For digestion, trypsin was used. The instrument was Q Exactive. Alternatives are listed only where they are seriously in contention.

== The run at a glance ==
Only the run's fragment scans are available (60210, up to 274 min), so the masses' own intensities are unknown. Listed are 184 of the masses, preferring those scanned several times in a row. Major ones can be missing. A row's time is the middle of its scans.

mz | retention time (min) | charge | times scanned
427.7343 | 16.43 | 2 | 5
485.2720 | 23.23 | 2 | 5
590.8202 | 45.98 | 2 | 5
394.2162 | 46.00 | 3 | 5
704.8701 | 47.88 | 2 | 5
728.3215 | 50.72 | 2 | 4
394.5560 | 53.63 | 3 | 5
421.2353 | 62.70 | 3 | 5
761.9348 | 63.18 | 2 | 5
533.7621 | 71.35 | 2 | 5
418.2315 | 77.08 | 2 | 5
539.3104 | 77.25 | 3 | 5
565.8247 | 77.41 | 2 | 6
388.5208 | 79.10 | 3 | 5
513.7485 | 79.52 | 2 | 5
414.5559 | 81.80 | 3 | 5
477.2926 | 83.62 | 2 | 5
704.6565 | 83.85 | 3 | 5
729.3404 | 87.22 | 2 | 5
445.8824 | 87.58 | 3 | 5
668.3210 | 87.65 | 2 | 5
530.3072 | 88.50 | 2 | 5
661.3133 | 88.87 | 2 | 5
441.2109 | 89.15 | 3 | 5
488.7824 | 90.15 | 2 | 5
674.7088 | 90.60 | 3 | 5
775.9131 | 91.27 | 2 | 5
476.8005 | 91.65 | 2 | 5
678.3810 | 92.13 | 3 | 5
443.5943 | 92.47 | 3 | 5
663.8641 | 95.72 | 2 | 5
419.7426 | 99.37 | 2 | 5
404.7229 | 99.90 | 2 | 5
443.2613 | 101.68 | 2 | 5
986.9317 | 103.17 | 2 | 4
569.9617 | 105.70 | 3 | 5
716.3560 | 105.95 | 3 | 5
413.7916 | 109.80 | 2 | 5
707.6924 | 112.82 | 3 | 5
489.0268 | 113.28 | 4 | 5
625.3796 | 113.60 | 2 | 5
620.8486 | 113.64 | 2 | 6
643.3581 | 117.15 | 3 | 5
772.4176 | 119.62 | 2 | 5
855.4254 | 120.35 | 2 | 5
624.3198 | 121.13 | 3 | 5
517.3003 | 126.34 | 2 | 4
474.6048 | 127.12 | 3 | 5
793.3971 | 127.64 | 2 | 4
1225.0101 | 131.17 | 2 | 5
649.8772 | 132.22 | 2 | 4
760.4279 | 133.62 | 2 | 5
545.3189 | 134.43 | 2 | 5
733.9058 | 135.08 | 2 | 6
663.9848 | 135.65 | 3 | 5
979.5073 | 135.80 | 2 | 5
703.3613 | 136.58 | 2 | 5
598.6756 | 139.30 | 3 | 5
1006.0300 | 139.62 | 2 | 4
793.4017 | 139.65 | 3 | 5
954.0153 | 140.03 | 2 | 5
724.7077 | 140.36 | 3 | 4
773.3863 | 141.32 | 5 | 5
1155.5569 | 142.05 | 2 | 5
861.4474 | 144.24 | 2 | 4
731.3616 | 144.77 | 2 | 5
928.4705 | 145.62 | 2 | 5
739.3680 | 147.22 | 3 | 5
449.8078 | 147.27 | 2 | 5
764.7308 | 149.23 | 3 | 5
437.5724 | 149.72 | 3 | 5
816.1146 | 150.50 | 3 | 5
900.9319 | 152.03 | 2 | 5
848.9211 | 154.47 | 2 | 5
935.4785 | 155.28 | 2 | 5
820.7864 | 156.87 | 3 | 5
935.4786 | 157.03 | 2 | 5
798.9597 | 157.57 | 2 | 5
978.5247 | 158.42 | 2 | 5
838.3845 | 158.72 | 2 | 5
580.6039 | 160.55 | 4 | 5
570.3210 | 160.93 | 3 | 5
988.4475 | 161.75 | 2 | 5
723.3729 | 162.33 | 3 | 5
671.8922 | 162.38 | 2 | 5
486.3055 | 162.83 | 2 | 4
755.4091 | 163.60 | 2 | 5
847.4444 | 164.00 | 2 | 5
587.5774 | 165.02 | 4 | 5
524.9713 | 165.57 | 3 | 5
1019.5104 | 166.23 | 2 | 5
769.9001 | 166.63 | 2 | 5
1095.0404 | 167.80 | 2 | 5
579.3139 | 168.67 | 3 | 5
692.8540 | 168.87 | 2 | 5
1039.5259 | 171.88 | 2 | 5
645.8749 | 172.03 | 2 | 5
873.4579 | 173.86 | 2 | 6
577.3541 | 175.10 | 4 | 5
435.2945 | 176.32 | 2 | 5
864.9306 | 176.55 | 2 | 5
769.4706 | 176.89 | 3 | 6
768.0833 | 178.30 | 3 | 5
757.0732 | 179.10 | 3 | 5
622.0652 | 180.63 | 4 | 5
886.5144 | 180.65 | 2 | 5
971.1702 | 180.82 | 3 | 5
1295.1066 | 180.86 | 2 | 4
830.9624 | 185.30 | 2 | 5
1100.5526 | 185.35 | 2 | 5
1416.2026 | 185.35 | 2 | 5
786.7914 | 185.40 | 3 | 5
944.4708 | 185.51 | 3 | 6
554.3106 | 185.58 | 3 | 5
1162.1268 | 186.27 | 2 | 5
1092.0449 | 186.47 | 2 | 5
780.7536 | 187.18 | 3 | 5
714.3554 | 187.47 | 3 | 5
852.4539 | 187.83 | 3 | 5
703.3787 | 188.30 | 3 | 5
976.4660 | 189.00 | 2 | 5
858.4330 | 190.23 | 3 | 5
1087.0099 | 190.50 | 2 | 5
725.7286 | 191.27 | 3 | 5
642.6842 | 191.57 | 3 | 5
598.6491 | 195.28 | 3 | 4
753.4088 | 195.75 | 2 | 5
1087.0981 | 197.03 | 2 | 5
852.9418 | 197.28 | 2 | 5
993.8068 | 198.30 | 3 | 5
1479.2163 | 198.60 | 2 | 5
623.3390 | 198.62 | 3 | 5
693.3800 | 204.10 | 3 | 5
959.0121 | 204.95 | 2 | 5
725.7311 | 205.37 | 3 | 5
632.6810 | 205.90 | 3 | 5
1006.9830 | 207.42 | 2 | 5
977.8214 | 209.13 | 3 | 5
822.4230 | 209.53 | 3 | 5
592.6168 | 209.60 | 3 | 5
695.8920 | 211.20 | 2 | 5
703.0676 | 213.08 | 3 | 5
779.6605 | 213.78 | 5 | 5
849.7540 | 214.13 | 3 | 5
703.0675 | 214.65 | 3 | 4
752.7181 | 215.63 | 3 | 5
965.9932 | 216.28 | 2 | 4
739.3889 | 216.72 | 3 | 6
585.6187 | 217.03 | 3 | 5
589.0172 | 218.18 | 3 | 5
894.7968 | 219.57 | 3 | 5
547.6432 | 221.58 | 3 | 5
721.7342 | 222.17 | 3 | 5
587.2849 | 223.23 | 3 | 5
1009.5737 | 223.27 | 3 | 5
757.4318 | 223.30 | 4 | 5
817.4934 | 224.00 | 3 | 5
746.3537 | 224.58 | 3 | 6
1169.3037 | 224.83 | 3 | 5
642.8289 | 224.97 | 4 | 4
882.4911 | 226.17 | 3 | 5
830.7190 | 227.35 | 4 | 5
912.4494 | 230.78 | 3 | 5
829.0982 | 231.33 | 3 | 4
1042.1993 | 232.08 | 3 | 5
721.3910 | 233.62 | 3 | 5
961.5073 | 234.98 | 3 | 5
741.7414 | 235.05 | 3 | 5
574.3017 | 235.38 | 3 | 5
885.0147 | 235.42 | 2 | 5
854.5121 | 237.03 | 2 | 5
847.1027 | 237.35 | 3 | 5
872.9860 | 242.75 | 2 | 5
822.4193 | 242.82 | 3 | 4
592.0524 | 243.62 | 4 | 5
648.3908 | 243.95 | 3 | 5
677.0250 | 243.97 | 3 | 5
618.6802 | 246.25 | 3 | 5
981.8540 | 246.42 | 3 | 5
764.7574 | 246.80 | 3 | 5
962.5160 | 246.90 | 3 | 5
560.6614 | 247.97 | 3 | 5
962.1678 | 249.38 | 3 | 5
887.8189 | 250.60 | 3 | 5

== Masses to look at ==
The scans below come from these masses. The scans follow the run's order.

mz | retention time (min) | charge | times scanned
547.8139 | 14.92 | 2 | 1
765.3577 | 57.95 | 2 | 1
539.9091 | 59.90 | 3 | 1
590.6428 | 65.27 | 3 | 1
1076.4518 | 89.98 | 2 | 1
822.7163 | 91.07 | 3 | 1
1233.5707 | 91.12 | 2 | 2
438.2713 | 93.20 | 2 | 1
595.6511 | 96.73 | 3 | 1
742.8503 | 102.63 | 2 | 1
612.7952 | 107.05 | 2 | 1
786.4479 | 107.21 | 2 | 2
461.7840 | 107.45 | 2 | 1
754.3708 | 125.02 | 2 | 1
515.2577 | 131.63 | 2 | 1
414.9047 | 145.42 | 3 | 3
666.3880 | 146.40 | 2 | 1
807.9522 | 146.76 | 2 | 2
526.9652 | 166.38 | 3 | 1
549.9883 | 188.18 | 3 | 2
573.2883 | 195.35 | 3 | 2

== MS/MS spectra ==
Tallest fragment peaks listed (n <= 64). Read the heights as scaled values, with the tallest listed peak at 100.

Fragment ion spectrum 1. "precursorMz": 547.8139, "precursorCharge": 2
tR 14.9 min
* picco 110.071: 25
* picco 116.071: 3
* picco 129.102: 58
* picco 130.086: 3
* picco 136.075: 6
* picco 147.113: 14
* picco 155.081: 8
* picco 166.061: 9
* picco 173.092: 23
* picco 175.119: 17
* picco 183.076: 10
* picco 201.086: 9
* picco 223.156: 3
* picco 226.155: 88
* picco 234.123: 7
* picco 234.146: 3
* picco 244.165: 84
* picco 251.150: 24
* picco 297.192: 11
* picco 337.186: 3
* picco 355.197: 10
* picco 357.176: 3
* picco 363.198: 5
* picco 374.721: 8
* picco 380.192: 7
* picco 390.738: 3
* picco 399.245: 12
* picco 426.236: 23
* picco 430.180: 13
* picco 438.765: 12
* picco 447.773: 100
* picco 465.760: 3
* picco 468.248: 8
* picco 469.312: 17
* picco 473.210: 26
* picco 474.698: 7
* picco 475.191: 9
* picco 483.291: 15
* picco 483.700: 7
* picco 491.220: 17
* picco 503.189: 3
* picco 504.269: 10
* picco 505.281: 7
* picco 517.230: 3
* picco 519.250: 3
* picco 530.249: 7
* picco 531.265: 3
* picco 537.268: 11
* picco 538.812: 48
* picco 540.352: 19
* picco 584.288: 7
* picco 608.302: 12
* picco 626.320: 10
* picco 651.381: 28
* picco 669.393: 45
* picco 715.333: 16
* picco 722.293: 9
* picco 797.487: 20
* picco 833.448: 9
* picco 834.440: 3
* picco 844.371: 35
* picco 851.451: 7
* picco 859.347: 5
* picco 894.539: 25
Best match: EAPKEAPKPK - confident, 99%
Explained peaks:
129.102	y1-H2O+
130.086	y1-NH3+
147.113	y1+
173.092	a2+
183.076	b2-H2O+
201.086	b2+
226.155	y2-H2O+
244.165	y2+
297.192	int. APK
337.186	int. PKE-H2O
355.197	int. PKE
390.738	y7-NH3++
399.245	y7++
426.236	b4+
438.765	y8-H2O++
447.773	y8++
465.760	b9-H2O++
469.312	y4+
483.291	y9++
537.268	b5-H2O+
538.812	parent-H2O++
540.352	y5+
608.302	b6-H2O+
626.320	b6+
651.381	y6-H2O+
669.393	y6+
797.487	y7+
833.448	b8-H2O+
834.440	b8-NH3+
851.451	b8+
894.539	y8+

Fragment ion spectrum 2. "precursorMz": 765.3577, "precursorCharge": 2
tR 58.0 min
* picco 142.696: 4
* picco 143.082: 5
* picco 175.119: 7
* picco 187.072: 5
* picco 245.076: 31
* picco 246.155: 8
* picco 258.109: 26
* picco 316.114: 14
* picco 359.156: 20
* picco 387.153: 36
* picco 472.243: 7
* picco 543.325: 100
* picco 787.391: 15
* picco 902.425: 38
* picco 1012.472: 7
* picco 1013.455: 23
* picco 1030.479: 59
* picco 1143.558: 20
Best match: AADEIQDEDPTVAR - confident, 99%
Explained peaks:
143.082	b2+
175.119	y1+
187.072	int. AD
245.076	int. DE
246.155	y2+
258.109	b3+
316.114	int. ADE
359.156	a4+
387.153	b4+
543.325	y5+
787.391	y7+
902.425	y8+
1012.472	y9-H2O+
1013.455	y9-NH3+
1030.479	y9+
1143.558	y10+

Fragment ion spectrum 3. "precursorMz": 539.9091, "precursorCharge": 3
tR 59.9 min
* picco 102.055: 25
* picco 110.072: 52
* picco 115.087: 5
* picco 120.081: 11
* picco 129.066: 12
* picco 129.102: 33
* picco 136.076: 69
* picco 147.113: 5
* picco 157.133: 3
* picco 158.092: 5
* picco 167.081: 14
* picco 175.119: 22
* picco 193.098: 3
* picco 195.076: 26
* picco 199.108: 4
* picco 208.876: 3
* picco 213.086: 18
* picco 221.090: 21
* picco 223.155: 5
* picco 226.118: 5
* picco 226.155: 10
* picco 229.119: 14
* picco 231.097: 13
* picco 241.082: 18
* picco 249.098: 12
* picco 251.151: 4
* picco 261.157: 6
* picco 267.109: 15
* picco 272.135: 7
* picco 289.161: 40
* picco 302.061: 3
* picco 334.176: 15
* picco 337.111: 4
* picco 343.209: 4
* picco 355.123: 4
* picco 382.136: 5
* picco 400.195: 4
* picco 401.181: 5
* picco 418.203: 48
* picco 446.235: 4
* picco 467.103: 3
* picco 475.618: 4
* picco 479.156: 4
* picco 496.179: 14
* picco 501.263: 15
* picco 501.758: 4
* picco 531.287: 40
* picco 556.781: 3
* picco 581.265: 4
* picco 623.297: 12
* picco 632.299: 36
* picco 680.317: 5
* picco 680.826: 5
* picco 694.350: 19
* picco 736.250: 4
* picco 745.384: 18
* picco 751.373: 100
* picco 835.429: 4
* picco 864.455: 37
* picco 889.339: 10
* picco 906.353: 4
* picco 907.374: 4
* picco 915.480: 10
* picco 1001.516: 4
Best match: EENDEHIGYLENR - confident, 99%
Explained peaks:
102.055	a1+
110.072	Imm-H
136.076	Imm-Y
158.092	y1-NH3+
175.119	y1+
193.098	int. GY-CO
221.090	int. GY
223.155	int. HI-CO
231.097	a2+
241.082	b2-H2O+
249.098	int. EH-H2O
251.151	int. HI
267.109	int. EH
272.135	y2-NH3+
289.161	y2+
334.176	int. IGY
355.123	b3-H2O+
382.136	int. DEH
400.195	y3-H2O+
401.181	y3-NH3+
418.203	y3+
496.179	int. NDEH
501.263	y8++
531.287	y4+
556.781	y9-H2O++
623.297	y10++
680.317	y11++
694.350	y5+
736.250	b6-H2O+
751.373	y6+
864.455	y7+
906.353	b8-H2O+
1001.516	y8+

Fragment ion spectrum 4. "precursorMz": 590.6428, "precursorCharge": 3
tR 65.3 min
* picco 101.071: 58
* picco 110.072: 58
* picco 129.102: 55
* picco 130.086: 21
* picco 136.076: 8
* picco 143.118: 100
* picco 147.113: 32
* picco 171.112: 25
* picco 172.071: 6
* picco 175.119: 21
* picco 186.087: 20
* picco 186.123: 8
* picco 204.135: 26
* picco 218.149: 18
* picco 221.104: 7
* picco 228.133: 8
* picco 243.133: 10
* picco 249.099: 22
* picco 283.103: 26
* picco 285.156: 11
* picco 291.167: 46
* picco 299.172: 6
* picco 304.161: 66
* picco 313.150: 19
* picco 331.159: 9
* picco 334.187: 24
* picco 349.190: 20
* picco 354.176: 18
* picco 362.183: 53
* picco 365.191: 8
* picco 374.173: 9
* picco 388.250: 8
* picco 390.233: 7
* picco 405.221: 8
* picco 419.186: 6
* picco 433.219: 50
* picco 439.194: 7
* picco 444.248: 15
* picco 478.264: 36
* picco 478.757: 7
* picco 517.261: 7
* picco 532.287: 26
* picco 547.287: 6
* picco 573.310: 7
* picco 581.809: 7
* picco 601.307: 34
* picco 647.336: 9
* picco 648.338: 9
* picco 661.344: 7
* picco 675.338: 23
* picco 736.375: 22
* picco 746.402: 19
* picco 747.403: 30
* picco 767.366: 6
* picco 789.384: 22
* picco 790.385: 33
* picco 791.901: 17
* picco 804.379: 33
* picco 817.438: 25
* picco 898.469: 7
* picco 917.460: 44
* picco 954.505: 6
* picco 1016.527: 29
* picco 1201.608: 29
Best match: unidentified

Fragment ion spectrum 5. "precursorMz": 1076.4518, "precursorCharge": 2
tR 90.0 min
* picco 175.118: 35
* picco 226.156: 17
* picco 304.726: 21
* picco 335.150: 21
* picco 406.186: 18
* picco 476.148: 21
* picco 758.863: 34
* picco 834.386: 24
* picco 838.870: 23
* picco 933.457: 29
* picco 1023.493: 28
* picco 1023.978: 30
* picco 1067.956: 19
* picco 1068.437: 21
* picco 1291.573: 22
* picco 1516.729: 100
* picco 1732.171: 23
Best match: GC[+57.0215]EEC[+57.0215]PKNEDVWLEAC[+57.0215]R - confident, 99%
Explained peaks:
175.118	y1+
226.156	int. PK
335.150	y2+
406.186	y3+
476.148	b4+
758.863	y12++
834.386	y6+
838.870	y13++
933.457	y7+
1291.573	y10+
1516.729	y12+

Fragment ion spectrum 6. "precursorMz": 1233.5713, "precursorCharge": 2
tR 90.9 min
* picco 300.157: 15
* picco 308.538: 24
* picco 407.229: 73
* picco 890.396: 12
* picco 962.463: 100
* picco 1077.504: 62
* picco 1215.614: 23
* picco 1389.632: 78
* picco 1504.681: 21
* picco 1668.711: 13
Best match: VAEELQ[+0.9840]KYDPQSDPNATGDPYK - tentative, 40%
Explained peaks:
300.157	b3+
407.229	y3+
962.463	y9+
1077.504	b9+
1389.632	b12+
1504.681	b13+

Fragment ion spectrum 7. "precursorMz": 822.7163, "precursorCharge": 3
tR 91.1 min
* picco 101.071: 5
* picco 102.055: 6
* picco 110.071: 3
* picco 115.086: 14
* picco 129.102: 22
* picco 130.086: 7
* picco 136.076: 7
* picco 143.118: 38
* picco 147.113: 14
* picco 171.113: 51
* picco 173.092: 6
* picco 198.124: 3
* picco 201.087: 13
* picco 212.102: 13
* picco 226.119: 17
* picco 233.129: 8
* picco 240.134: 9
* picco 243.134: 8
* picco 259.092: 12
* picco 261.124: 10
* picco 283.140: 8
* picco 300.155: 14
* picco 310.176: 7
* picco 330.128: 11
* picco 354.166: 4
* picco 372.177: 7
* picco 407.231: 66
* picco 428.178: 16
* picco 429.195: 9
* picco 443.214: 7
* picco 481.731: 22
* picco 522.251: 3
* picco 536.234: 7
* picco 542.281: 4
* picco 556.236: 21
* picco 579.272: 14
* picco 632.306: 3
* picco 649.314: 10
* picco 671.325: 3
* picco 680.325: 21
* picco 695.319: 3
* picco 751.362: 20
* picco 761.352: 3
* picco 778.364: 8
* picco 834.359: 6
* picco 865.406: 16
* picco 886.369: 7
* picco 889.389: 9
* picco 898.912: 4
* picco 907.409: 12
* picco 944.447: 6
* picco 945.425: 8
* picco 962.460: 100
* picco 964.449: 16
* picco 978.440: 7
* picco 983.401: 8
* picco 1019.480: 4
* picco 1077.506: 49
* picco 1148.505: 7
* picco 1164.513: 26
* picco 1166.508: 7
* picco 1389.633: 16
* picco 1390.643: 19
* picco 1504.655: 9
Best match: VAEELQ[+0.9840]KYDPQSDPNATGDPYK - confident, 98%
Explained peaks:
101.071	Imm-Q
102.055	Imm-E
129.102	y1-H2O+
130.086	y1-NH3+
136.076	Imm-Y
143.118	a2+
147.113	y1+
171.113	b2+
173.092	int. AT
198.124	int. PQ-CO
201.087	int. AE
212.102	int. PN
226.119	int. PQ
233.129	int. PY-CO
243.134	int. EL
259.092	int. EE
261.124	int. PY
283.140	int. PNA
300.155	b3+
310.176	y2+
330.128	int. AEE
354.166	int. EEL-H2O
372.177	int. EEL
407.231	y3+
428.178	int. DPQS
429.195	b4+
443.214	int. AEEL
481.731	y9++
522.251	y4+
536.234	int. Q[+0.9840]KYD
542.281	b5+
556.236	int. PNATGD
579.272	y5+
671.325	b6+
680.325	y6+
695.319	b12++
751.362	y7+
834.359	y15++
865.406	y8+
889.389	y16-H2O++
944.447	b17++
945.425	y9-NH3+
962.460	y9+
964.449	b18-NH3++
1019.480	y18++
1077.506	b9+
1148.505	y20++
1164.513	y11+
1389.633	b12+
1390.643	b12+ iso1
1504.655	b13+

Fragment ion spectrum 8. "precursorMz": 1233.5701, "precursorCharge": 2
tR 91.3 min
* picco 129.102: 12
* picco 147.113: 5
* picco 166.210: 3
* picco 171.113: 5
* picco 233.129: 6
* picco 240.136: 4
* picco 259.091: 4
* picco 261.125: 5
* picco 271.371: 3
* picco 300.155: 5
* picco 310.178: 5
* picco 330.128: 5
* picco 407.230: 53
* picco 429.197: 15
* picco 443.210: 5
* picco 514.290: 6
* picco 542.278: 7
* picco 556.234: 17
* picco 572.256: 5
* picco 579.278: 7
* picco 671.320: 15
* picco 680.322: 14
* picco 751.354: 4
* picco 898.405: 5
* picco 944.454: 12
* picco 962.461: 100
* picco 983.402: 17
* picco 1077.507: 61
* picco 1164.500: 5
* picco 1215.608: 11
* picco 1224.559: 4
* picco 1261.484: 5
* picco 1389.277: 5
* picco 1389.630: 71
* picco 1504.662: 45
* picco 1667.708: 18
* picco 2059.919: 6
The same neutral mass as scan 7, at another charge and at about the same time. Recurring here: that scan's y1+, y2+, y3+, y5+, y6+, y7+, y9+ and y11+.
Best match: VAEELQ[+0.9840]KYDPQSDPNATGDPYK - confident, 99%
Explained peaks:
129.102	y1-H2O+
147.113	y1+
171.113	b2+
233.129	int. PY-CO
259.091	int. EE
261.125	int. PY
300.155	b3+
310.178	y2+
330.128	int. AEE
407.230	y3+
429.197	b4+
443.210	int. AEEL
542.278	b5+
556.234	int. PNATGD
579.278	y5+
671.320	b6+
680.322	y6+
751.354	y7+
898.405	y16++
944.454	b8-H2O+
962.461	y9+
1077.507	b9+
1164.500	y11+
1224.559	parent-H2O++
1389.630	b12+
1504.662	b13+
1667.708	y15+
2059.919	b19+

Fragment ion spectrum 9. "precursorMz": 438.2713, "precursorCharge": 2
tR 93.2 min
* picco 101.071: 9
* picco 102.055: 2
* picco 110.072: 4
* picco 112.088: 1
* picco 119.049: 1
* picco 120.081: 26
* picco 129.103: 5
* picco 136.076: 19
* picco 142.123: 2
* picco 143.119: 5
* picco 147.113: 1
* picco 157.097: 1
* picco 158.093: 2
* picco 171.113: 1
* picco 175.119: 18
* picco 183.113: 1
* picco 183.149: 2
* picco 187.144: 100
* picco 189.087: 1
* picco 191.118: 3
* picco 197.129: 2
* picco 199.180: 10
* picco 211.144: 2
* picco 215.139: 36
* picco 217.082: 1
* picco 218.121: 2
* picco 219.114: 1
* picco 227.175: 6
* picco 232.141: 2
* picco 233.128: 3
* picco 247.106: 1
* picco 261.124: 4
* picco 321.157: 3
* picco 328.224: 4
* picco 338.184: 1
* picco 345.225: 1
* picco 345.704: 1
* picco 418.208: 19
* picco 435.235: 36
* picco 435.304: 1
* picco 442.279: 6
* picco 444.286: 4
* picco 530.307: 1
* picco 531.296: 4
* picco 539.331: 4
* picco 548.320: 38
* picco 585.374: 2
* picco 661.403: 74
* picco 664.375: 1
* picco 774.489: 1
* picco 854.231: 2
Best match: TLILPYR - confident, 98%
Explained peaks:
112.088	Imm-R-NH3
136.076	Imm-Y
158.093	y1-NH3+
175.119	y1+
183.149	int. LP-CO
187.144	a2+
197.129	b2-H2O+
199.180	int. LI-CO
211.144	int. LP
215.139	b2+
227.175	int. LI
233.128	int. PY-CO
261.124	int. PY
321.157	y2-NH3+
328.224	b3+
338.184	y2+
418.208	y3-NH3+
435.235	y3+
530.307	y4-H2O+
531.296	y4-NH3+
548.320	y4+
661.403	y5+
774.489	y6+

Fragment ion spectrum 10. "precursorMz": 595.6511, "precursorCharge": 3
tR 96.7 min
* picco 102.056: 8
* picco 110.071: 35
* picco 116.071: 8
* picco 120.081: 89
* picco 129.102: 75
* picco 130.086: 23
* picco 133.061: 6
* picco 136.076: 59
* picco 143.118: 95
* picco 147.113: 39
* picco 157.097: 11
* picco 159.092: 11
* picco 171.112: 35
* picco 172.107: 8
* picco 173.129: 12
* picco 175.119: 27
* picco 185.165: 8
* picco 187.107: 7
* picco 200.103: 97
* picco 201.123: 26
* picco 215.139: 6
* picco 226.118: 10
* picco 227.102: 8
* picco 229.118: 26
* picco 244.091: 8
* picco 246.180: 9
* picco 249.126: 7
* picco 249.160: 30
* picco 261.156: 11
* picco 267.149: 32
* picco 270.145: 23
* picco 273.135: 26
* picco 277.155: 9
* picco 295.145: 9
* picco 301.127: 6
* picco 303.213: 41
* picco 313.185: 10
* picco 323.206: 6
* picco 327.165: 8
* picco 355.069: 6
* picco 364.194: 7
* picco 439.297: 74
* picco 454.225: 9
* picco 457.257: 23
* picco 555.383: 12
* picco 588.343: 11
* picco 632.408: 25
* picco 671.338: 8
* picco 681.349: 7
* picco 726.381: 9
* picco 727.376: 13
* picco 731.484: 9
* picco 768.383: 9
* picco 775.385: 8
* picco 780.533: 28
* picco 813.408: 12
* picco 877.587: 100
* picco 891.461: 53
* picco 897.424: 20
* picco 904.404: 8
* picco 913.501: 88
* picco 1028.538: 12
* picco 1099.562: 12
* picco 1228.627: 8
Best match: AVSSIVEADPEVLGDKR - confident, 98%
Explained peaks:
102.056	Imm-E
143.118	a2+
171.112	b2+
175.119	y1+
303.213	y2+
327.165	b4-H2O+
457.257	y8++
588.343	y5+
913.501	y8+
1028.538	y9+
1099.562	y10+
1228.627	y11+

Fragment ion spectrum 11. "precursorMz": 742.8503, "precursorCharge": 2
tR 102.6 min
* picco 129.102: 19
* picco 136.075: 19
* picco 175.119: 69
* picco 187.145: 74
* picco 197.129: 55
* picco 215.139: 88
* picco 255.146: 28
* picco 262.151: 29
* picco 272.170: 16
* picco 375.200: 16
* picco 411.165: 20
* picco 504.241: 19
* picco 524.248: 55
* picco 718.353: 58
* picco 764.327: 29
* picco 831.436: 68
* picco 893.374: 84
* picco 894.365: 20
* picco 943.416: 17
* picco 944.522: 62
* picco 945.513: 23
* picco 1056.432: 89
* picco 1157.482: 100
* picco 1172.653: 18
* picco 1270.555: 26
Best match: LTLTYEEMEAER - confident, 99%
Explained peaks:
136.075	Imm-Y
175.119	y1+
187.145	a2+
197.129	b2-H2O+
215.139	b2+
375.200	y3+
504.241	y4+
764.327	y6+
893.374	y7+
1056.432	y8+
1157.482	y9+
1270.555	y10+

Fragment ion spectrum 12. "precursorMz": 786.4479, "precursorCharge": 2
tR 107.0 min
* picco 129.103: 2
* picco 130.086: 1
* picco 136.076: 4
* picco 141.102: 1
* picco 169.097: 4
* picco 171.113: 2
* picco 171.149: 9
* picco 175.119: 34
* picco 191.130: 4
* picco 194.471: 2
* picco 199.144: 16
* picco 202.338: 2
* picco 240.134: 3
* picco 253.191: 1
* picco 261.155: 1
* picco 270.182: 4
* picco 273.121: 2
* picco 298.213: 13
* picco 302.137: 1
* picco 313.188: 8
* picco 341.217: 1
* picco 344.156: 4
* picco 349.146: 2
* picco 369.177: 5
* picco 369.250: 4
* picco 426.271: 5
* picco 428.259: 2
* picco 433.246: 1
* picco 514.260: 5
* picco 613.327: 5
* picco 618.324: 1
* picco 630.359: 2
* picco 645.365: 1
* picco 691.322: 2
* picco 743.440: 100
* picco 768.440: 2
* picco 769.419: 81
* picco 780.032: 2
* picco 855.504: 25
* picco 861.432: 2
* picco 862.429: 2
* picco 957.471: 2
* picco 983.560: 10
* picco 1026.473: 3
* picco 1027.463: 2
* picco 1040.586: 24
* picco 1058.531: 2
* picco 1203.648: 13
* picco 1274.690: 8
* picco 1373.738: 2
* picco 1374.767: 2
Best match: VVVAYGGAPITQQLR - confident, 99%
Explained peaks:
136.076	Imm-Y
171.149	a2+
175.119	y1+
199.144	b2+
270.182	int. VVA
298.213	b3+
369.250	b4+
428.259	y7++
433.246	int. VVAY
645.365	y5+
855.504	y7+
983.560	y9+
1040.586	y10+
1203.648	y11+
1274.690	y12+
1373.738	y13+

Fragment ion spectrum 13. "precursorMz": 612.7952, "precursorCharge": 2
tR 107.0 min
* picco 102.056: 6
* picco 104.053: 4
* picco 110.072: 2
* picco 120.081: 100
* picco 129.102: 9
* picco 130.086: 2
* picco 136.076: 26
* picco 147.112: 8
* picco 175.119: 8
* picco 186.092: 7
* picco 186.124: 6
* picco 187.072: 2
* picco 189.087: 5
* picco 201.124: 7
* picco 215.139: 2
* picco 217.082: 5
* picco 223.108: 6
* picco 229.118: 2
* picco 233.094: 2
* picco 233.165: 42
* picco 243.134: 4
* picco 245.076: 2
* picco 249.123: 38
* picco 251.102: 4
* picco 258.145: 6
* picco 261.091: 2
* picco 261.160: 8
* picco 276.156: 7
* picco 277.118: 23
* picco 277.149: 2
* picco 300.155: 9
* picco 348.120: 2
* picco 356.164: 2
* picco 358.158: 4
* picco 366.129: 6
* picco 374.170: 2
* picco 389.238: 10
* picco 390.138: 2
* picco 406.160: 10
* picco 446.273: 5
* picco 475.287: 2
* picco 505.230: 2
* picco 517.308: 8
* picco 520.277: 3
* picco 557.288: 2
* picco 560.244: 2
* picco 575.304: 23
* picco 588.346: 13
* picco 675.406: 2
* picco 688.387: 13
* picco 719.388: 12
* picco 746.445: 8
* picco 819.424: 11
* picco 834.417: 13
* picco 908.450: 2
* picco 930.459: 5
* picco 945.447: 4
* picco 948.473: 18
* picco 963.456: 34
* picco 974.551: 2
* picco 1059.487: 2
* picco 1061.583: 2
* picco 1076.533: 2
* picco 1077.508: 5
Best match: FEEMIGELEK - confident, 99%
Explained peaks:
102.056	Imm-E
104.053	Imm-M
120.081	Imm-F
129.102	y1-H2O+
130.086	y1-NH3+
147.112	y1+
187.072	int. GE
215.139	int. EL-CO
233.094	int. EM-CO
243.134	int. EL
249.123	a2+
258.145	y2-H2O+
261.091	int. EM
276.156	y2+
277.118	b2+
300.155	int. IGE
389.238	y3+
406.160	b3+
557.288	y5-H2O+
575.304	y5+
688.387	y6+
819.424	y7+
930.459	y8-H2O+
948.473	y8+
1059.487	y9-H2O+
1077.508	y9+

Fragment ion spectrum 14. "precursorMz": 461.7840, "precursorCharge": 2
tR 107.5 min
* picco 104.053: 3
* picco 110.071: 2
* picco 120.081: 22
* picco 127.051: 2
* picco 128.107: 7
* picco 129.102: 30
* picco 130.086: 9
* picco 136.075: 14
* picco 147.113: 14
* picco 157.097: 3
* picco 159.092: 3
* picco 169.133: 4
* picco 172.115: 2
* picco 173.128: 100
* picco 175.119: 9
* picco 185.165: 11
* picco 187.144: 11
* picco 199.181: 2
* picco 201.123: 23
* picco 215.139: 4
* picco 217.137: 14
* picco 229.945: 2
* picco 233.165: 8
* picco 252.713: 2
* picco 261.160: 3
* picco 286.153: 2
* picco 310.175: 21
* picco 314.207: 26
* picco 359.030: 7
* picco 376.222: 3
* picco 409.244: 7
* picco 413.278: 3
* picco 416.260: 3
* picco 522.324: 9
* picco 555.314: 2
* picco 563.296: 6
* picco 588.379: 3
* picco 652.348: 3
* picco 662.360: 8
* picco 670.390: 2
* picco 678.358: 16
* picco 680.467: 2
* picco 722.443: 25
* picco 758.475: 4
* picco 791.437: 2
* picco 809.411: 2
Best match: SISLLVYK - fairly confident, 85%
Explained peaks:
129.102	y1-H2O+
130.086	y1-NH3+
136.075	Imm-Y
147.113	y1+
173.128	a2+
201.123	b2+
310.175	y2+
314.207	int. ISL
376.222	int. LVY
409.244	y3+
413.278	int. SLLV
522.324	y4+
722.443	y6+

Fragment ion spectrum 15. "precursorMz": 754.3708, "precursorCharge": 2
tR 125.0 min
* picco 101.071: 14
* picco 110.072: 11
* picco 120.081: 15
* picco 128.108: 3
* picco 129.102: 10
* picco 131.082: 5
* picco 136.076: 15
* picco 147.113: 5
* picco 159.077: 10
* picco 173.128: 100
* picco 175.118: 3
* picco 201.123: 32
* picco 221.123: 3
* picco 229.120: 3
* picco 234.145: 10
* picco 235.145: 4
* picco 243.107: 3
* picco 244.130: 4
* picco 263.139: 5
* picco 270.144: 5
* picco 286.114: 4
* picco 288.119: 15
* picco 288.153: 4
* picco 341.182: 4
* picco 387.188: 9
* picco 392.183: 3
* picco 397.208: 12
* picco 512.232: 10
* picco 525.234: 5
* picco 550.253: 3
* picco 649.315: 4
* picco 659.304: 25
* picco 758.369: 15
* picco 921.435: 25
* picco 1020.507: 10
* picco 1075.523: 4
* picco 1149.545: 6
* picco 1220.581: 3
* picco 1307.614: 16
Best match: TVSAEVYVFDYSK - confident, 99%
Explained peaks:
120.081	Imm-F
129.102	y1-H2O+
131.082	int. SA-CO
136.076	Imm-Y
147.113	y1+
159.077	int. SA
173.128	a2+
201.123	b2+
229.120	int. EV
234.145	y2+
235.145	int. VY-CO
263.139	int. VY
270.144	b3-H2O+
288.119	int. SAE
288.153	b3+
341.182	b4-H2O+
387.188	int. VSAE
392.183	int. EVY
397.208	y3+
512.232	y4+
525.234	int. YVFD
659.304	y5+
758.369	y6+
921.435	y7+
1020.507	y8+
1149.545	y9+
1220.581	y10+
1307.614	y11+

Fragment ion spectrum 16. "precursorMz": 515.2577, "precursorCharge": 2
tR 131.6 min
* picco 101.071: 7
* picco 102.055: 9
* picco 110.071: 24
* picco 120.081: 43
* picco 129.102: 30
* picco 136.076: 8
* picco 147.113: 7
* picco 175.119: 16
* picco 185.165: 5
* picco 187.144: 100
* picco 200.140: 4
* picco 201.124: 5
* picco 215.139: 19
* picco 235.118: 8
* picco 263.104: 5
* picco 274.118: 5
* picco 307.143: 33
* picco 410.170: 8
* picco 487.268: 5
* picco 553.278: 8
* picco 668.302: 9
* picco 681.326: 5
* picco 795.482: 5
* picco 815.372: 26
Best match: TLFDFVC[+57.0215]K - confident, 99%
Explained peaks:
120.081	Imm-F
129.102	y1-H2O+
147.113	y1+
187.144	a2+
215.139	b2+
263.104	int. FD
307.143	y2+
410.170	int. FDF
553.278	y4+
668.302	y5+
815.372	y6+

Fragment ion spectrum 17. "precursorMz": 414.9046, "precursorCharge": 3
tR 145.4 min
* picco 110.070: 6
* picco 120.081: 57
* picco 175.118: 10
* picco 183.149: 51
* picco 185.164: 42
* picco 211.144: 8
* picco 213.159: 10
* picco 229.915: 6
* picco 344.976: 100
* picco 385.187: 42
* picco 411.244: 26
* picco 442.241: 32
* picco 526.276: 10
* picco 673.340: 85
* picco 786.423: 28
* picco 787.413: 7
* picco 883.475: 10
Best match: VLFPIFDHVR - confident, 99%
Explained peaks:
110.070	Imm-H
120.081	Imm-F
175.118	y1+
183.149	int. PI-CO
185.164	a2+
211.144	int. PI
213.159	b2+
411.244	y3+
442.241	y7++
526.276	y4+
673.340	y5+
786.423	y6+
883.475	y7+

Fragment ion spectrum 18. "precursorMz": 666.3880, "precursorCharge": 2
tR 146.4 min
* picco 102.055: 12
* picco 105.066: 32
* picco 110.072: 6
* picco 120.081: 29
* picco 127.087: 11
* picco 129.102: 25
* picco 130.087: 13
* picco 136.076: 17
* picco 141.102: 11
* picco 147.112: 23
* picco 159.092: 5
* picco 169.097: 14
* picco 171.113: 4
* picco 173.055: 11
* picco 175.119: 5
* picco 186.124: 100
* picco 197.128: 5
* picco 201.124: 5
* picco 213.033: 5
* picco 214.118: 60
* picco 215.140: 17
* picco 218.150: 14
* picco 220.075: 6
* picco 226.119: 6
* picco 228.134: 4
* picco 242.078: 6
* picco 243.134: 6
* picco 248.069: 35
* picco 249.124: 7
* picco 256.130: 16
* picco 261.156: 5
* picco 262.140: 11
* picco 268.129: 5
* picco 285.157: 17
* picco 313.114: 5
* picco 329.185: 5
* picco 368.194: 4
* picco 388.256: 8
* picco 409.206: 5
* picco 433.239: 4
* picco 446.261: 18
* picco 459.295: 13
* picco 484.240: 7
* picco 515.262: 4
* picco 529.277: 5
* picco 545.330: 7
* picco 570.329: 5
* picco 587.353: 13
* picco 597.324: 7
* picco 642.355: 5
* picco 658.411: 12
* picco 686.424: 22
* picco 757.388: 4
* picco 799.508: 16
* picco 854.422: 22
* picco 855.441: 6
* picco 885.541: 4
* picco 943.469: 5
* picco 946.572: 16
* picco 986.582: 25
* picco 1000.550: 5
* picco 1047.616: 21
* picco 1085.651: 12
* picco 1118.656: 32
Best match: NVATFLVQAGIAK - confident, 99%
Explained peaks:
120.081	Imm-F
129.102	y1-H2O+
130.087	y1-NH3+
147.112	y1+
171.113	int. VA
186.124	a2+
201.124	y2-NH3+
214.118	b2+
218.150	y2+
228.134	int. VQ
249.124	int. TF
268.129	b3-NH3+
285.157	b3+
368.194	b4-H2O+
388.256	y4+
459.295	y5+
515.262	b5-H2O+
570.329	y6-NH3+
587.353	y6+
686.424	y7+
799.508	y8+
946.572	y9+
1047.616	y10+
1118.656	y11+

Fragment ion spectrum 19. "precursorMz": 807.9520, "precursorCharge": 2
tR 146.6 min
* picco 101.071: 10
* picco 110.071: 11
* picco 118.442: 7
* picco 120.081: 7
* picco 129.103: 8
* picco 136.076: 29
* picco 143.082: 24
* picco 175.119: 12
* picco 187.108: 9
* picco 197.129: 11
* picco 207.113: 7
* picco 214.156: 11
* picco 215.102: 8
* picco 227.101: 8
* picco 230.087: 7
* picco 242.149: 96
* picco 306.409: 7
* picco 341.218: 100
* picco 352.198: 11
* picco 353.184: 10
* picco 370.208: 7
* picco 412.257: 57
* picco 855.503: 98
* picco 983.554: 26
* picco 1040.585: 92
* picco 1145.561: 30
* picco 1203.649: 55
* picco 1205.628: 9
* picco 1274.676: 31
Against scan 12, the neutral mass is about 43.01 Da heavier. Recurring here: scan 12's y1+, y7+, y9+, y10+, y11+ and y12+. Moved by the same mass: that scan's b2+ to 242.149, b3+ to 341.218, b4+ to 412.257.
Best match: [+43.0058]-VVVAYGGAPITQQLR - fairly confident, 90%
Explained peaks:
101.071	Imm-Q
136.076	Imm-Y
143.082	b1+
175.119	y1+
214.156	a2+
242.149	b2+
341.218	b3+
370.208	int. QQL
412.257	b4+
855.503	y7+
983.554	y9+
1040.585	y10+
1203.649	y11+
1274.676	y12+

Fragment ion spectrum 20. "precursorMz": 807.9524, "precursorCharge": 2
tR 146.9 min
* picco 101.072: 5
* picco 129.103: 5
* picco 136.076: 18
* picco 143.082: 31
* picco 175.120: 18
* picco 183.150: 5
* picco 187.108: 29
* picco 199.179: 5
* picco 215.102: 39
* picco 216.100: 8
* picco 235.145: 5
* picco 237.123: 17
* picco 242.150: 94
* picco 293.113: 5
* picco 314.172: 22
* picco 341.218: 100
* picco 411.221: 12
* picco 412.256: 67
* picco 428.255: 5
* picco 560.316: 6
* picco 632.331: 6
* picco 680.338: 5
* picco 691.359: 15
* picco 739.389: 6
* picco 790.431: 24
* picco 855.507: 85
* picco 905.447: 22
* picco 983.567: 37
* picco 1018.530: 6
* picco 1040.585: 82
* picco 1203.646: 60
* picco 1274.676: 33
The same precursor as scan 19 and at about the same time. The peaks in common include scan 19's b3+, b4+, y1+, y7+, y9+, y10+, y11+ and y12+.
Best match: [+43.0058]-VVVAYGGAPITQQLR - fairly confident, 90%
Explained peaks:
101.072	Imm-Q
136.076	Imm-Y
143.082	b1+
175.120	y1+
242.150	b2+
341.218	b3+
412.256	b4+
428.255	y7++
855.507	y7+
983.567	y9+
1040.585	y10+
1203.646	y11+
1274.676	y12+

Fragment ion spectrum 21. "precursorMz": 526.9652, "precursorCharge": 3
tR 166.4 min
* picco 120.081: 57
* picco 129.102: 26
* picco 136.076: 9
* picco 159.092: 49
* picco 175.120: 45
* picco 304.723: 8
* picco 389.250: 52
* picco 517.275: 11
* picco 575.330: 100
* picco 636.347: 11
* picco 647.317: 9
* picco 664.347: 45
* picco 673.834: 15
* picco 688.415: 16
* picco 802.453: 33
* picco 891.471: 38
Best match: KPYQFLNIWTLR - confident, 99%
Explained peaks:
120.081	Imm-F
136.076	Imm-Y
159.092	Imm-W
175.120	y1+
389.250	y3+
517.275	b4+
575.330	y4+
636.347	a5+
647.317	b5-NH3+
664.347	b5+
688.415	y5+
802.453	y6+
891.471	b7+

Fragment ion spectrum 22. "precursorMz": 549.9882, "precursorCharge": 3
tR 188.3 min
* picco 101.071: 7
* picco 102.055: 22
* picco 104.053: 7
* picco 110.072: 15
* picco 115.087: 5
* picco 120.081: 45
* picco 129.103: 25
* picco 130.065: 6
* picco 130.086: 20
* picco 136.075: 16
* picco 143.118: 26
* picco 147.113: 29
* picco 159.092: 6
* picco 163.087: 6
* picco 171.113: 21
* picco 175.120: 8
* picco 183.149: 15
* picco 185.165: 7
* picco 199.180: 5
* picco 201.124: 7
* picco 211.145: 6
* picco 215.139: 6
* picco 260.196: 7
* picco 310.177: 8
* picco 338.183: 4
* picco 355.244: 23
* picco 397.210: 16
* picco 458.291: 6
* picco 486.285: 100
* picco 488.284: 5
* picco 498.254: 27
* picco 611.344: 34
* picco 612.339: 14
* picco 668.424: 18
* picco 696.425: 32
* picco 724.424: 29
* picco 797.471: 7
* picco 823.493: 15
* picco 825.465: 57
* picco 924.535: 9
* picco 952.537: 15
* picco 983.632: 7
Best match: RVVMPLEVLLTSYK - confident, 99%
Explained peaks:
102.055	Imm-E
104.053	Imm-M
129.103	y1-H2O+
130.086	y1-NH3+
136.075	Imm-Y
147.113	y1+
183.149	int. PL-CO
211.145	int. PL
215.139	int. LT
310.177	y2+
355.244	b3+
397.210	y3+
458.291	a4+
486.285	b4+
498.254	y4+
611.344	y5+
668.424	a6+
696.425	b6+
724.424	y6+
797.471	a7+
823.493	y7+
825.465	b7+
924.535	b8+
952.537	y8+

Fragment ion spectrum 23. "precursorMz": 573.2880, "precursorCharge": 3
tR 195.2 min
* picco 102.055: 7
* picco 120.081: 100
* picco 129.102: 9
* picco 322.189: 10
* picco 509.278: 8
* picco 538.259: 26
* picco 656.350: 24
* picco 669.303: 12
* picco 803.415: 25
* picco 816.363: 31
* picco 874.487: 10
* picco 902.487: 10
Best match: RPPSAFFVFMSEFR - confident, 99%
Explained peaks:
102.055	Imm-E
120.081	Imm-F
322.189	y2+
509.278	b5+
538.259	y4+
656.350	b6+
669.303	y5+
803.415	b7+
816.363	y6+
874.487	a8+
902.487	b8+

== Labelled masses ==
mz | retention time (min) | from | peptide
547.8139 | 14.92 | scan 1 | EAPKEAPKPK
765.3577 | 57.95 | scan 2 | AADEIQDEDPTVAR
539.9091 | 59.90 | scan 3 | EENDEHIGYLENR
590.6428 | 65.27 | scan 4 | unknown
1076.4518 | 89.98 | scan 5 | GC[+57.0215]EEC[+57.0215]PKNEDVWLEAC[+57.0215]R
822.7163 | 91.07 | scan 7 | VAEELQ[+0.9840]KYDPQSDPNATGDPYK
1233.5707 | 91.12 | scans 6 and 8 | VAEELQ[+0.9840]KYDPQSDPNATGDPYK
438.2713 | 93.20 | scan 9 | TLILPYR
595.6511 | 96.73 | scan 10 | AVSSIVEADPEVLGDKR
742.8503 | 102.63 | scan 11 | LTLTYEEMEAER
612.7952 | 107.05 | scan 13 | FEEMIGELEK
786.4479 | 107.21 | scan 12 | VVVAYGGAPITQQLR
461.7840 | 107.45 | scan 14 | SISLLVYK
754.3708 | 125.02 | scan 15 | TVSAEVYVFDYSK
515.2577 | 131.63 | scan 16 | TLFDFVC[+57.0215]K
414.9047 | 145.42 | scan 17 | VLFPIFDHVR
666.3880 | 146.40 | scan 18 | NVATFLVQAGIAK
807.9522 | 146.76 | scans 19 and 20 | [+43.0058]-VVVAYGGAPITQQLR
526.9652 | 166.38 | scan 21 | KPYQFLNIWTLR
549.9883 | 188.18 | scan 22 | RVVMPLEVLLTSYK
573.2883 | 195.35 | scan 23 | RPPSAFFVFMSEFR